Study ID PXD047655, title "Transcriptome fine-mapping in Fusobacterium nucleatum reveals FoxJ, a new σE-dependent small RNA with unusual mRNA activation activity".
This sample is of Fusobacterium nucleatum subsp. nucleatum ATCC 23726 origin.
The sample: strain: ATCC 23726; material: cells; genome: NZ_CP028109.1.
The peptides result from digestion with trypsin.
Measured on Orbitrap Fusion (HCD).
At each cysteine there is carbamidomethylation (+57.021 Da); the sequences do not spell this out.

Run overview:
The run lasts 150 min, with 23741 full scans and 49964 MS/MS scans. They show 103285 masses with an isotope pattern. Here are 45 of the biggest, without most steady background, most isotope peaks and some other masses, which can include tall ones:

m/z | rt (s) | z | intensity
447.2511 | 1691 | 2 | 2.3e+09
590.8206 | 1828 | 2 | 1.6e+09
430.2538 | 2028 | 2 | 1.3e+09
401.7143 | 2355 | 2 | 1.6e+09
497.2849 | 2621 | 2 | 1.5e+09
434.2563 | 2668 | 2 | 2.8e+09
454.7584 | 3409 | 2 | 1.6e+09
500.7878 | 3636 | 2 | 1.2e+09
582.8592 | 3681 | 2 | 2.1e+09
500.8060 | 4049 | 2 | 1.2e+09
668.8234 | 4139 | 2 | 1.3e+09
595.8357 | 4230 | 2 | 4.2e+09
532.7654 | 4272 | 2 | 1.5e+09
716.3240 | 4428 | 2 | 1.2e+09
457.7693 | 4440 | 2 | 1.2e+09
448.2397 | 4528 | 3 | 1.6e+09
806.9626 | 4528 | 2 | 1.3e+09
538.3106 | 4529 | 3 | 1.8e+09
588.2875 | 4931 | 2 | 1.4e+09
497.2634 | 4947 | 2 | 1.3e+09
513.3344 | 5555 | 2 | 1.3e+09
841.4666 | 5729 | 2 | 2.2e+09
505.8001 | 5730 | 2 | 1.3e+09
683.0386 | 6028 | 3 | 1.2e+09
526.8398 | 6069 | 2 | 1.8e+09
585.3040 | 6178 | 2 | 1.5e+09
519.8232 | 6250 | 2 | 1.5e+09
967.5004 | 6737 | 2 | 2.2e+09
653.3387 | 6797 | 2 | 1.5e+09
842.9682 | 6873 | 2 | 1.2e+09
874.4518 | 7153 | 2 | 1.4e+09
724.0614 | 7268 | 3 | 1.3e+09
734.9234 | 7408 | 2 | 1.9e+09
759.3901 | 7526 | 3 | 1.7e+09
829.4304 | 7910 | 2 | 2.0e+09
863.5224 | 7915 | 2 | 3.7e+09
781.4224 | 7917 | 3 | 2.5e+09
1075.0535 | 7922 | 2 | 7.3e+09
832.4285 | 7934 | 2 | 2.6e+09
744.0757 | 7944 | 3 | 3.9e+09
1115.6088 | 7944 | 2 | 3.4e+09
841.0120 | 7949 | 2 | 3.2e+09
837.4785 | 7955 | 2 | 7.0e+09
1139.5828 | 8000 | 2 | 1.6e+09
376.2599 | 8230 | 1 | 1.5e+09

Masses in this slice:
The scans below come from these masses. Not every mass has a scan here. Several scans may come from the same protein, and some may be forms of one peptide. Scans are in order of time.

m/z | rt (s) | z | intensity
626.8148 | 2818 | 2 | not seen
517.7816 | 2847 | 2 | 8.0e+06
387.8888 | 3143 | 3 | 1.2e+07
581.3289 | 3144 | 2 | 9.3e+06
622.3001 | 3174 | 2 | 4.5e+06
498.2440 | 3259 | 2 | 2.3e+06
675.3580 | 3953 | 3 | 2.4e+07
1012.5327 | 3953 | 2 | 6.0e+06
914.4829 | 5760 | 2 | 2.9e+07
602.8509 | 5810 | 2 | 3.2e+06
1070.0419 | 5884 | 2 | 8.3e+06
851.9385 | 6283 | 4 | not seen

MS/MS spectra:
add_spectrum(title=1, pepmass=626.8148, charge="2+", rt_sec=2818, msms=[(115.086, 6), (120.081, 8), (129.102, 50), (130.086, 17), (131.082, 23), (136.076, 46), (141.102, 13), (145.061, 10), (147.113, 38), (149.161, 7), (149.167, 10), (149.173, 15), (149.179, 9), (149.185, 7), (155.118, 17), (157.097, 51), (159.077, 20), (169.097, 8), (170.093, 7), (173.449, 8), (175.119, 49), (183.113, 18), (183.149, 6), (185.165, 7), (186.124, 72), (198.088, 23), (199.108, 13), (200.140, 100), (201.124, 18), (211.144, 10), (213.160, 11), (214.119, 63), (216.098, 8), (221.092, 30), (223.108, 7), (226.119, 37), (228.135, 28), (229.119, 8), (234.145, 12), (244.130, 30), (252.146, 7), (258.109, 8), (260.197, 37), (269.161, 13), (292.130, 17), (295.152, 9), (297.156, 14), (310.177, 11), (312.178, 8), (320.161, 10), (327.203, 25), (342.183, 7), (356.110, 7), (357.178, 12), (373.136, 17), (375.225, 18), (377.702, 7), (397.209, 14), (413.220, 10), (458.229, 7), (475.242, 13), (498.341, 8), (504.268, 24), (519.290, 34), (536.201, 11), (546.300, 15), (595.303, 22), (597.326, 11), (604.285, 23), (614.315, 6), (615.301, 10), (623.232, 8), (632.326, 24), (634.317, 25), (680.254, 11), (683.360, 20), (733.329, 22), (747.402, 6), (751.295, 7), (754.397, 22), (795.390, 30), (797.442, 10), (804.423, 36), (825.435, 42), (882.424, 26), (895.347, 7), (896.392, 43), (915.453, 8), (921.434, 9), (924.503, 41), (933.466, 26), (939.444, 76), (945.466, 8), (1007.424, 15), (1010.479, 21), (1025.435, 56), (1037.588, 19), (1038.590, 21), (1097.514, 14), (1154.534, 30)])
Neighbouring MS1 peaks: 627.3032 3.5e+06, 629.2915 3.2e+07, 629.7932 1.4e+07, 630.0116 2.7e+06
Fragment assignments: 129.10: y(1)-H2O; 130.09: y(1)-NH3; 136.08: Y immonium; 147.11: y(1); 221.09: b(2); 320.16: b(3); 458.23: y(8)-H2O²⁺; 519.29: y(4); 634.32: y(5); 747.40: y(6); 804.42: y(7); 915.45: y(8)-H2O; 933.47: y(8)
Plausible peptides:
#1 YGVEGLDSREK	very likely, 90%
Apparently also in the isolation window: VGSAGSYQEDIK (2+, m/z 627.30): 157.10: b(2); 244.13: b(3); 260.20: y(2); 375.23: y(3); 504.27: y(4); 632.33: y(5); 795.39: y(6); 882.42: y(7); 939.44: y(8); 1010.48: y(9); 1097.51: y(10); 1154.53: y(11)

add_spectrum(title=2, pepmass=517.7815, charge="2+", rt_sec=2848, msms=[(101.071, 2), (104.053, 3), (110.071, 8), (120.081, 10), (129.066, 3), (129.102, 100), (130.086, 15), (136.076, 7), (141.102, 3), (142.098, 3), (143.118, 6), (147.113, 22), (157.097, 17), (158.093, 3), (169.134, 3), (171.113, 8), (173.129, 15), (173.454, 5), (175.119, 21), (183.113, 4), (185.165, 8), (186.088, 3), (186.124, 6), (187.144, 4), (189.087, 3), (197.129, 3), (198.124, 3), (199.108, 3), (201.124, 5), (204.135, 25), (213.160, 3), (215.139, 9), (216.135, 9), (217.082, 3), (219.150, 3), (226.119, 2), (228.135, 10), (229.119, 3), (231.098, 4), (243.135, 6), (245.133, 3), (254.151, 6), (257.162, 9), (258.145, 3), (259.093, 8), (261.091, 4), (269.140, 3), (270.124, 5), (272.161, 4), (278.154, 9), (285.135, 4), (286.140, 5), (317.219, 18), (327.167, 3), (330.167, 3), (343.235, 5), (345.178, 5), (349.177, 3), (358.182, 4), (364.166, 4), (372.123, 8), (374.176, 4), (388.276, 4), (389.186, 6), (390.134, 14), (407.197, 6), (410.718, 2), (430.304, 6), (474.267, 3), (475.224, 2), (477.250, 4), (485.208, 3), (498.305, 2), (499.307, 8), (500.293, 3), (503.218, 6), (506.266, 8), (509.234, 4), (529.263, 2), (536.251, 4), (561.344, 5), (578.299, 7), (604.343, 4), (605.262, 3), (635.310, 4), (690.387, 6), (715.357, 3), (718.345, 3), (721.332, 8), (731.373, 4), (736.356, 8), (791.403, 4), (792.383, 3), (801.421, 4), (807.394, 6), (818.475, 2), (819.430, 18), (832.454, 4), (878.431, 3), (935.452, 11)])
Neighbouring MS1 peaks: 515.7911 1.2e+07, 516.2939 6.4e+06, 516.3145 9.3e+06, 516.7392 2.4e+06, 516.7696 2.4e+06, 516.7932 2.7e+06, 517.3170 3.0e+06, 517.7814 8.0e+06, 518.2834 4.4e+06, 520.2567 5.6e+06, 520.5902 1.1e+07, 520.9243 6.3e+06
Fragment assignments: 104.05: M immonium; 129.10: y(1)-H2O; 130.09: y(1)-NH3; 147.11: y(1); 186.12: y(2)-H2O; 198.12: b(2)-H2O; 199.11: b(2)-NH3; 204.14: y(2); 216.14: b(2); 317.22: y(3); 327.17: b(3)-H2O; 345.18: b(3); 372.12: int EEM-H2O; 374.18: int EML; 390.13: int EEM; 430.30: y(4); 474.27: y(8)²⁺; 503.22: int EEML; 561.34: y(5); 605.26: b(5); 690.39: y(6); 718.35: b(6); 801.42: y(7)-H2O; 819.43: y(7)
Plausible peptides:
#1 SKEEMLLGK	near certain, 99%
Apparently also in the isolation window: VGAATEVEMK (2+, m/z 517.76): 157.10: b(2); 228.14: b(3); 278.15: y(2); 407.20: y(3); 506.27: y(4); 529.26: b(6); 635.31: y(5); 736.36: y(6); 807.39: y(7); 878.43: y(8); 935.45: y(9)

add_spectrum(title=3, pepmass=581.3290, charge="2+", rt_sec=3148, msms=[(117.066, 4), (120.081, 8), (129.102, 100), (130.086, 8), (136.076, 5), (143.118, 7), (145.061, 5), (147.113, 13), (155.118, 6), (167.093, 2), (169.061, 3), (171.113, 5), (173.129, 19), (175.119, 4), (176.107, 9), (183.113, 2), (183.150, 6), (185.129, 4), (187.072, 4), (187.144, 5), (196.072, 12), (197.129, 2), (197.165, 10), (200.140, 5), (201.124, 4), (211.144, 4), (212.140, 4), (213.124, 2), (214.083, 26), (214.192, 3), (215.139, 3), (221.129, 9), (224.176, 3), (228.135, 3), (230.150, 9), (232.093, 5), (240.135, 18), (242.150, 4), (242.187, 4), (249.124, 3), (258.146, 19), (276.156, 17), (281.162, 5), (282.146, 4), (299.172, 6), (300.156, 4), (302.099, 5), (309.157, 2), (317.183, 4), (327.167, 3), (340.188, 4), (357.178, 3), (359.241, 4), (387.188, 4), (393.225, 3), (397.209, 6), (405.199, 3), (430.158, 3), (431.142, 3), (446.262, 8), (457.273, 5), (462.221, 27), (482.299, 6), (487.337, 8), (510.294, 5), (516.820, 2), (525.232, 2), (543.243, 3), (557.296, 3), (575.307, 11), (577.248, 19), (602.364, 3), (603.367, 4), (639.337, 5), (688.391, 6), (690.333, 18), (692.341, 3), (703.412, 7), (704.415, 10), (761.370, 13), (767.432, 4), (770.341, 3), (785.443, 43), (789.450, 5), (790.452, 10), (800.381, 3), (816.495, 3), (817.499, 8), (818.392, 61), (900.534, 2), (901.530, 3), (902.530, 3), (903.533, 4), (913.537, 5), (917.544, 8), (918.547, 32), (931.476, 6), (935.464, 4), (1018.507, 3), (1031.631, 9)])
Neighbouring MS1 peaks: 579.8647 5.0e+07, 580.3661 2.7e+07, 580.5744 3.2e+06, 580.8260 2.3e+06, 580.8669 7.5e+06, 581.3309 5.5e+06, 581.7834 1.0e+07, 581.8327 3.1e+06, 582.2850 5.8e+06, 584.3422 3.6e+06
Fragment assignments: 120.08: F immonium; 129.10: y(1)-H2O; 130.09: y(1)-NH3; 147.11: y(1); 221.13: a(2); 249.12: b(2); 258.15: y(2)-H2O; 276.16: y(2); 393.23: y(7)²⁺; 446.26: y(4); 457.27: y(8)²⁺; 557.30: y(5)-H2O; 575.31: y(5); 688.39: y(6); 767.43: y(7)-H2O; 785.44: y(7); 913.54: y(8)
Plausible peptides:
#1 FTKPIEGLEK	near certain, 99%
Apparently also in the isolation window: KITLTDAIRK (2+, m/z 579.86): 242.19: b(2); 487.34: y(4); 602.36: y(5); 703.41: y(6); 816.50: y(7); 917.54: y(8)

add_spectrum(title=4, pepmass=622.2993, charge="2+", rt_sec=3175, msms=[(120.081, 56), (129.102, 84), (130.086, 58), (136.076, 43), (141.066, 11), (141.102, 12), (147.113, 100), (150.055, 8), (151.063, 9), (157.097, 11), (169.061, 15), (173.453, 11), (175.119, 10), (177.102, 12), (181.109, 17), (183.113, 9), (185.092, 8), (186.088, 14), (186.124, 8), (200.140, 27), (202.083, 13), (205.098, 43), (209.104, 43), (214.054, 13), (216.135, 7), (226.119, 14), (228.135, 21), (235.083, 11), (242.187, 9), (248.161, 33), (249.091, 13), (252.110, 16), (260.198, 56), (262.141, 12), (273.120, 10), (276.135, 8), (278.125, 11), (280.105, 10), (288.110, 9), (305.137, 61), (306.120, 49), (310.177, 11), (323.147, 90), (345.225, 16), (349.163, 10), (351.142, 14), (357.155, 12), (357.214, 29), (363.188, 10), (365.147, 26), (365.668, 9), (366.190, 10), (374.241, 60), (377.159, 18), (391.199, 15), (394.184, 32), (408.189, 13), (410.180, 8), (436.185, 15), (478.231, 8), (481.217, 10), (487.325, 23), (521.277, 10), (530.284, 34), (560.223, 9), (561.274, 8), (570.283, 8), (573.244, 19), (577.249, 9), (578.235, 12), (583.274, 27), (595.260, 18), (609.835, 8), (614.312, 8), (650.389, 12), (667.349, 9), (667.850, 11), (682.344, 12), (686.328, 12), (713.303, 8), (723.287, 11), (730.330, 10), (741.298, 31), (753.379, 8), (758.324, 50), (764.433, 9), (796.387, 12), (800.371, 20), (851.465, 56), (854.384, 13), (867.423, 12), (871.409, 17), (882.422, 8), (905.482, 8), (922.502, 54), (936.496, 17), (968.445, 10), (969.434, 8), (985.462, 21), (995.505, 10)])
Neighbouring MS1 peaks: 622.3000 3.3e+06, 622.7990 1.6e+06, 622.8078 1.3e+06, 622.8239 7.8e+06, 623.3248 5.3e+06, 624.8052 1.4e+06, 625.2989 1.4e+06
Fragment assignments: 120.08: F immonium; 129.10: y(1)-H2O; 130.09: y(1)-NH3; 136.08: Y immonium; 147.11: y(1); 177.10: a(2); 205.10: b(2); 248.16: y(2); 276.14: b(3); 363.19: y(3); 583.27: y(5); 682.34: y(6); 796.39: y(7); 867.42: y(8)
Plausible peptides:
#1 FGATANVGYDTK	near certain, 99%
Apparently also in the isolation window: ANHASNYLNLK (2+, m/z 622.82): 186.09: b(2); 260.20: y(2); 323.15: b(3); 374.24: y(3); 394.18: b(4); 481.22: b(5); 487.33: y(4); 595.26: b(6); 650.39: y(5); 758.32: b(7); 764.43: y(6); 851.47: y(7); 871.41: b(8); 922.50: y(8)

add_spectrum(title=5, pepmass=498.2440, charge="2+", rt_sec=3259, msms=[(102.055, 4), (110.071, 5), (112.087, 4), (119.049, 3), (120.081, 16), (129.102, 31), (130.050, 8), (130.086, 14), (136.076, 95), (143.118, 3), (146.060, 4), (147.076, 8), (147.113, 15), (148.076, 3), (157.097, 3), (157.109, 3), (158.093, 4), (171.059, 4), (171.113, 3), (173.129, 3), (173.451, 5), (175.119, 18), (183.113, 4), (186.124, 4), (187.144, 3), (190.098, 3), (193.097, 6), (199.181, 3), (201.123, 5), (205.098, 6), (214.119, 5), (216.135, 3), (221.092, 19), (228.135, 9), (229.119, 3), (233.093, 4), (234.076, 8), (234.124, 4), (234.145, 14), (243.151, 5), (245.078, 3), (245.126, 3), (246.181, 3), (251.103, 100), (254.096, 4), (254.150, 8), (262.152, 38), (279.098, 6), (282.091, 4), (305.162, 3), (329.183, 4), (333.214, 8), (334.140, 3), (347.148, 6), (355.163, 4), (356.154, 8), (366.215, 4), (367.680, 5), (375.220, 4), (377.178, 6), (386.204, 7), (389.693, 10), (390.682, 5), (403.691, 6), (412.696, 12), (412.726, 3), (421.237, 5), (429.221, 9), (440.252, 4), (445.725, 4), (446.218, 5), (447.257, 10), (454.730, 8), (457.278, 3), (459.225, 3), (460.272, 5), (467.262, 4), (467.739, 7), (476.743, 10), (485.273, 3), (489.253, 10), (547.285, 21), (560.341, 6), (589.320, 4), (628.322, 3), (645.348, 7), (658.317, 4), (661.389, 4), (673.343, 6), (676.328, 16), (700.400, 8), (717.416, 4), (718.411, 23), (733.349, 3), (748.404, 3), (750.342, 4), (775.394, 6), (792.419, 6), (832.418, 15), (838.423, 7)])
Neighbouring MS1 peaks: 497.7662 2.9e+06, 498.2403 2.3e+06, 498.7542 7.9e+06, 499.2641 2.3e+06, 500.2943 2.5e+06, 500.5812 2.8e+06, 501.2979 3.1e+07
Compared with scan 1, this peptide measures about 257.14 Da lighter. Shared peaks include scan 1's b(2). Shifted by that mass: scan 1's y(4) to 262.15 (y(2) here), y(5) to 377.18 (y(3) here), y(7) to 547.29 (y(5) here), y(8) to 676.33 (y(6) here).
Fragment assignments: 102.06: E immonium; 112.09: R-NH3 immonium; 136.08: Y immonium; 157.11: y(1)-H2O; 158.09: y(1)-NH3; 175.12: y(1); 193.10: a(2); 221.09: b(2); 245.13: y(2)-NH3; 262.15: y(2); 377.18: y(3); 547.29: y(5); 658.32: y(6)-H2O; 676.33: y(6); 775.39: y(7); 832.42: y(8)
Plausible peptides:
#1 YGVEGLDSR	near certain, 99%

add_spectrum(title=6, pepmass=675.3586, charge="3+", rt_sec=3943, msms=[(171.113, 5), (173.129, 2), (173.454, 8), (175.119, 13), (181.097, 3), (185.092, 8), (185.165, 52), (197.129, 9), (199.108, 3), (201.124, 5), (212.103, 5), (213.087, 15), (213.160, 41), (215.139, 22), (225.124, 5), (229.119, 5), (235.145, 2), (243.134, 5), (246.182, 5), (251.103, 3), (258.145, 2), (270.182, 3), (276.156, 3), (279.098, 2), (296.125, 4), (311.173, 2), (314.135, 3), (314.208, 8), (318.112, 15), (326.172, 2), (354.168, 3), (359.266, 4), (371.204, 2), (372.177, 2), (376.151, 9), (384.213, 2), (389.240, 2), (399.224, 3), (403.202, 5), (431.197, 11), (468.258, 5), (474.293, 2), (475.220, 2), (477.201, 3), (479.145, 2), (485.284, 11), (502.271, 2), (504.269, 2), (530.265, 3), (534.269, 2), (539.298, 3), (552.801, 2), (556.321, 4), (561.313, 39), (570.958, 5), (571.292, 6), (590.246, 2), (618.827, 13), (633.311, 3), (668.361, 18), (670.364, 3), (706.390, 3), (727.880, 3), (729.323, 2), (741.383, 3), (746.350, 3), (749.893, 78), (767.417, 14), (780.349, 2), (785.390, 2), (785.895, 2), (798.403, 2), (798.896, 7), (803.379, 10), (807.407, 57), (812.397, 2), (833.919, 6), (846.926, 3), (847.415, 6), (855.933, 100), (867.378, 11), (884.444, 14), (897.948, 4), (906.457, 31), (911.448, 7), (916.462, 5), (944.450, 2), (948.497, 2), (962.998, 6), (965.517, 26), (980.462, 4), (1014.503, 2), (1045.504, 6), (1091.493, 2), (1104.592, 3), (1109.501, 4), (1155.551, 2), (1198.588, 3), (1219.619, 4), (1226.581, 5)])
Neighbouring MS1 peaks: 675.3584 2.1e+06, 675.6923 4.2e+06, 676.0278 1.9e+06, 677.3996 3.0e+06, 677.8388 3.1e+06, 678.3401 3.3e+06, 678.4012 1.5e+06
Fragment assignments: 171.11: int TP-CO; 175.12: y(1); 181.10: int TP-H2O; 185.09: int PD-CO; 185.17: a(2); 197.13: int LT-H2O; 199.11: int TP; 212.10: int PN; 213.09: int PD; 213.16: b(2); 215.14: int LT; 251.10: int DY-CO; 279.10: int DY; 296.13: int TPD-H2O; 311.17: int PNV; 314.14: int TPD; 314.21: b(3); 371.20: y(3)-NH3; 376.15: int PDY; 384.21: y(7)²⁺; 468.26: y(4)-NH3; 475.22: int PDYV; 477.20: int TPDY; 485.28: y(4); 534.27: int YVDR; 539.30: y(5)-NH3; 552.80: y(10)-NH3²⁺; 556.32: y(5); 561.31: y(10)²⁺; 570.96: y(15)³⁺; 571.29: y(15)³⁺ isotope; 590.25: int PDYVD; 618.83: y(11)²⁺; 668.36: y(12)²⁺; 670.36: y(6); 741.38: y(13)-NH3²⁺; 746.35: int PDYVDR; 749.89: y(13)²⁺; 767.42: y(7); 798.40: y(14)-H2O²⁺; 798.90: y(14)-NH3²⁺; 807.41: y(14)²⁺; 846.93: y(15)-H2O²⁺; 847.42: y(15)-NH3²⁺; 855.93: y(15)²⁺; 897.95: y(16)-NH3²⁺; 906.46: y(16)²⁺; 948.50: y(9)-NH3; 963.00: y(17)²⁺; 965.52: y(9); 1104.59: y(10)-NH3; 1219.62: y(11)-NH3
Plausible peptides:
#1 VLTPDYVDRPTPNAPNVR	near certain, 99%

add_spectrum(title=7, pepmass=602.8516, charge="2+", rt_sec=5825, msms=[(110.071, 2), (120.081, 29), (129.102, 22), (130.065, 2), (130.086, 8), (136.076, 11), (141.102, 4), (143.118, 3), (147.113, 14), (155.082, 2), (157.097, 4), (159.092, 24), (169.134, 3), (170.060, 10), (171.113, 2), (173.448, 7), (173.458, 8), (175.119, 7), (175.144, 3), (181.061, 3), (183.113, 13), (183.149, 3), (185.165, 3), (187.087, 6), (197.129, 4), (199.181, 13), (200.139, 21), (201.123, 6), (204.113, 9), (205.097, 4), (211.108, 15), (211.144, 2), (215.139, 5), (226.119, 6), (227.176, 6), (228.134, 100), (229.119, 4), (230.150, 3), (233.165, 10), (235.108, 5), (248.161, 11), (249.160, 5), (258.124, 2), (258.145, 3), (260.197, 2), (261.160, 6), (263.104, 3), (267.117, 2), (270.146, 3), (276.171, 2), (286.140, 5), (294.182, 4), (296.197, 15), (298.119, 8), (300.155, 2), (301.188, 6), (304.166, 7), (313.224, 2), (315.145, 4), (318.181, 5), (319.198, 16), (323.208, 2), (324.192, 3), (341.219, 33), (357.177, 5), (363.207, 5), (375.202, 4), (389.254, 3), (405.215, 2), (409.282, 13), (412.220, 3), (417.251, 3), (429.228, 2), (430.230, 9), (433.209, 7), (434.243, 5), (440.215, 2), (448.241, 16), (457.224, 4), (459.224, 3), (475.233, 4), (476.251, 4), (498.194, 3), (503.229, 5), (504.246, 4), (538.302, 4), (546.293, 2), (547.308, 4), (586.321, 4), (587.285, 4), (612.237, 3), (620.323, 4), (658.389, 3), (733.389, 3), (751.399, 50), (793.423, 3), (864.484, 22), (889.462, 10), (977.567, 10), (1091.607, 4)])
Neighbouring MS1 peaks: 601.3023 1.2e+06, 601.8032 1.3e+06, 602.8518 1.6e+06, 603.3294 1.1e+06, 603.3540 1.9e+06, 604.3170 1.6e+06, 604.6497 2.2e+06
Fragment assignments: 120.08: F immonium; 129.10: y(1)-H2O; 130.09: y(1)-NH3; 147.11: y(1); 157.10: int GV; 199.18: int LI-CO; 200.14: a(2); 201.12: int VE-CO; 205.10: int FG; 211.11: b(2)-NH3; 227.18: int LI; 228.13: b(2); 229.12: int VE; 230.15: y(2)-H2O; 233.17: int IF-CO; 248.16: y(2); 261.16: int IF; 286.14: int GVE; 300.16: int VEA; 301.19: y(3)-H2O; 304.17: int FGV; 313.22: a(3); 318.18: int IFG; 319.20: y(3); 323.21: b(3)-H2O; 324.19: b(3)-NH3; 341.22: b(3); 357.18: int GVEA; 417.25: int IFGV; 430.23: y(4)-H2O; 433.21: int FGVE; 448.24: y(4); 547.31: y(5); 586.32: y(6)-H2O; 658.39: b(6); 733.39: y(7)-H2O; 751.40: y(7); 864.48: y(8); 977.57: y(9); 1091.61: y(10)
Plausible peptides:
#1 INLIFGVEATK	near certain, 99%

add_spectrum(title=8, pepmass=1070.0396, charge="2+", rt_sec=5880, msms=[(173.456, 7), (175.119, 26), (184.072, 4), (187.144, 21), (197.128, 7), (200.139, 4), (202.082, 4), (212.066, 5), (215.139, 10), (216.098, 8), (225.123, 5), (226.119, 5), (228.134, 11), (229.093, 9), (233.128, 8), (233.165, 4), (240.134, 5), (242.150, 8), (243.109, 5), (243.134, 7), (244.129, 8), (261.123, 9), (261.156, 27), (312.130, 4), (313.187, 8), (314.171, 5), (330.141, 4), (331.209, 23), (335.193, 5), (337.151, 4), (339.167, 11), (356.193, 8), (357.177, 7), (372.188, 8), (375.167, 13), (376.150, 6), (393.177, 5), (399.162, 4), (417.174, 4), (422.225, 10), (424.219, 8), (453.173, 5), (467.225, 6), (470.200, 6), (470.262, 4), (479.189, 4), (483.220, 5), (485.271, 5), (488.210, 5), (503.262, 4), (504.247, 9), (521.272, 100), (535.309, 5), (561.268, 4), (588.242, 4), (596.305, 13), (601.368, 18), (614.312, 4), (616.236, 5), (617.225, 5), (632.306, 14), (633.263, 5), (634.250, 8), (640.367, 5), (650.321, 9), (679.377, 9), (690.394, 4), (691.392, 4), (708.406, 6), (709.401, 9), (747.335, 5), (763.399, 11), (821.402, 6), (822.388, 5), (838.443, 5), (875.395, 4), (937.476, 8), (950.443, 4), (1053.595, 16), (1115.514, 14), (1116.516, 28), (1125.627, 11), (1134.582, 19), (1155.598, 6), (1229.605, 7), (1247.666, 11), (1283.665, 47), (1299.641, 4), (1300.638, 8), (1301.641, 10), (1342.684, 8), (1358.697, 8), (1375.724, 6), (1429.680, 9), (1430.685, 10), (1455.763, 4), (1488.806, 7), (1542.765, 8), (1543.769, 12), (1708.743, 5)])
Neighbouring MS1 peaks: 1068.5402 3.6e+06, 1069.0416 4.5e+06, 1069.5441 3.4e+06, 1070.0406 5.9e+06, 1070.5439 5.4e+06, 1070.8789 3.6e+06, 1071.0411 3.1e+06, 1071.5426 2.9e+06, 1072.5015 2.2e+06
Fragment assignments: 244.13: y(2)-NH3; 261.16: y(2); 312.13: int NNT-H2O; 313.19: int AIQ; 330.14: int NNT; 337.15: a(3); 372.19: int IGSN; 375.17: int PYN; 417.17: int SNNT; 424.22: y(3); 470.26: int NILE; 479.19: b(4); 503.26: y(4)-H2O; 504.25: y(4)-NH3; 521.27: y(4); 632.31: y(5)-H2O; 633.26: b(6)-H2O; 634.25: b(6)-NH3; 650.32: y(5); 747.34: b(7)-NH3; 763.40: y(6); 875.40: b(8)-NH3; 1134.58: y(10); 1247.67: y(11); 1358.70: y(12)-NH3; 1375.72: y(12); 1488.81: y(13)
Plausible peptides:
#1 YSNNTAIQIGSNILEPYNK	near certain, 99%

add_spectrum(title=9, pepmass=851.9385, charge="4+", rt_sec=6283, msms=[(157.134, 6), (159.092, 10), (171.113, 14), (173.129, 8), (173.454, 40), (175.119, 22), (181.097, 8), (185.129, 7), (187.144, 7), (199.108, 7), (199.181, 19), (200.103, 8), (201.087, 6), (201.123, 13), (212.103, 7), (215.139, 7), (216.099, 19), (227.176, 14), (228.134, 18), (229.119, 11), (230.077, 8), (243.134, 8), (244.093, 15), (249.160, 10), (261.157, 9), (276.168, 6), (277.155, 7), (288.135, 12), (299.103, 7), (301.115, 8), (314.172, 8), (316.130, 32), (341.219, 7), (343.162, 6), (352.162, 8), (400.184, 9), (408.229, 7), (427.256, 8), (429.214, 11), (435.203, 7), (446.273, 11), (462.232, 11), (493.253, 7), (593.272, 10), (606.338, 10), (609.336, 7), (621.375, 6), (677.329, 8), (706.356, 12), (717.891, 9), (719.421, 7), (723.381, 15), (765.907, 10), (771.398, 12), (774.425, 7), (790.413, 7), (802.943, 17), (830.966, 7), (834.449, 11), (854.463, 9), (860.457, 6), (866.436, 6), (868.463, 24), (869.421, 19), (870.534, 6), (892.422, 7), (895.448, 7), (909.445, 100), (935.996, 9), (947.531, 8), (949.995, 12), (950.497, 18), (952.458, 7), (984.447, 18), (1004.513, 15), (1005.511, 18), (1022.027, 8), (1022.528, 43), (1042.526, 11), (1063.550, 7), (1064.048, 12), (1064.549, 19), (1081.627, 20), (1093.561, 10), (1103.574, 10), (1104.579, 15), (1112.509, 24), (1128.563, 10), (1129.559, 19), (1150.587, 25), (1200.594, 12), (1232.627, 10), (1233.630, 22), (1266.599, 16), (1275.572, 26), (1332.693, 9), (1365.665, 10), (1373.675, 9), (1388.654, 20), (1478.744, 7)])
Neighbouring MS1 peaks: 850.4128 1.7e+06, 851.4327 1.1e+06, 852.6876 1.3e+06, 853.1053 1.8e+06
Fragment assignments: 157.13: a(2); 175.12: y(1); 185.13: b(2); 301.12: int DQG; 446.27: y(4); 493.25: b(5); 606.34: b(6); 609.34: y(5); 706.36: y(6)-NH3; 717.89: b(14)²⁺; 719.42: b(7); 723.38: y(6); 771.40: b(22)³⁺; 774.43: b(15)²⁺; 802.94: b(16)²⁺; 834.45: b(8); 868.46: b(17)²⁺; 892.42: y(8)-NH3; 909.45: y(8); 947.53: b(9); 950.00: b(18)²⁺; 950.50: b(18)²⁺ isotope; 1004.51: y(9)-H2O; 1005.51: y(9)-NH3; 1022.53: y(9); 1064.05: b(20)²⁺; 1064.55: b(20)²⁺ isotope; 1093.56: y(10); 1150.59: y(11)
Plausible peptides:
#1 AINHGLIDLSGK[Methyl]NSIGMYLDQGAIGENYGTIR	likely, 80%

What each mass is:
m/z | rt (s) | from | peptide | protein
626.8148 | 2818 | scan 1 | YGVEGLDSREK | Autotransporter beta-domain protein (D5RBW2) (or a close relative)
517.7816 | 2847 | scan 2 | SKEEMLLGK | Autotransporter beta-domain protein (D5RBW2)
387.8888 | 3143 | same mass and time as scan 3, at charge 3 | FTKPIEGLEK | Autotransporter beta-domain protein (D5RBW2)
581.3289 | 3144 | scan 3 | FTKPIEGLEK | Autotransporter beta-domain protein (D5RBW2)
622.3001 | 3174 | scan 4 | FGATANVGYDTK | Autotransporter beta-domain protein (D5RBW2)
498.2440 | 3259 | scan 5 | YGVEGLDSR | Autotransporter beta-domain protein (D5RBW2) (or a close relative)
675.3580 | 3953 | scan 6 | VLTPDYVDRPTPNAPNVR | Autotransporter beta-domain protein (D5RBW2)
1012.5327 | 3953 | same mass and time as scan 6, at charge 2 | VLTPDYVDRPTPNAPNVR | Autotransporter beta-domain protein (D5RBW2)
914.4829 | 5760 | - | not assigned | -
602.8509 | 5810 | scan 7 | INLIFGVEATK | Autotransporter beta-domain protein (D5RBW2)
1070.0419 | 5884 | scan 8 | YSNNTAIQIGSNILEPYNK | Autotransporter beta-domain protein (D5RBW2)
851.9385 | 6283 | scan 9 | AINHGLIDLSGK[Methyl]NSIGMYLDQGAIGENYGTIR (uncertain) | Autotransporter beta-domain protein (D5RBW2), if the peptide is right

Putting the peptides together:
- Scans 1, 2, 3, 4, 5, 6, 7 and 8: 8 peptides of Autotransporter beta-domain protein (HMPREF0397_0697, D5RBW2). These scans cover residues 1698-1715, 1751-1760, 1767-1796, 1864-1874, 1998-2006 and 2189-2200 of its 2214 residues. 2 of the peptides could also come from a close relative. Scan 9 may belong here too.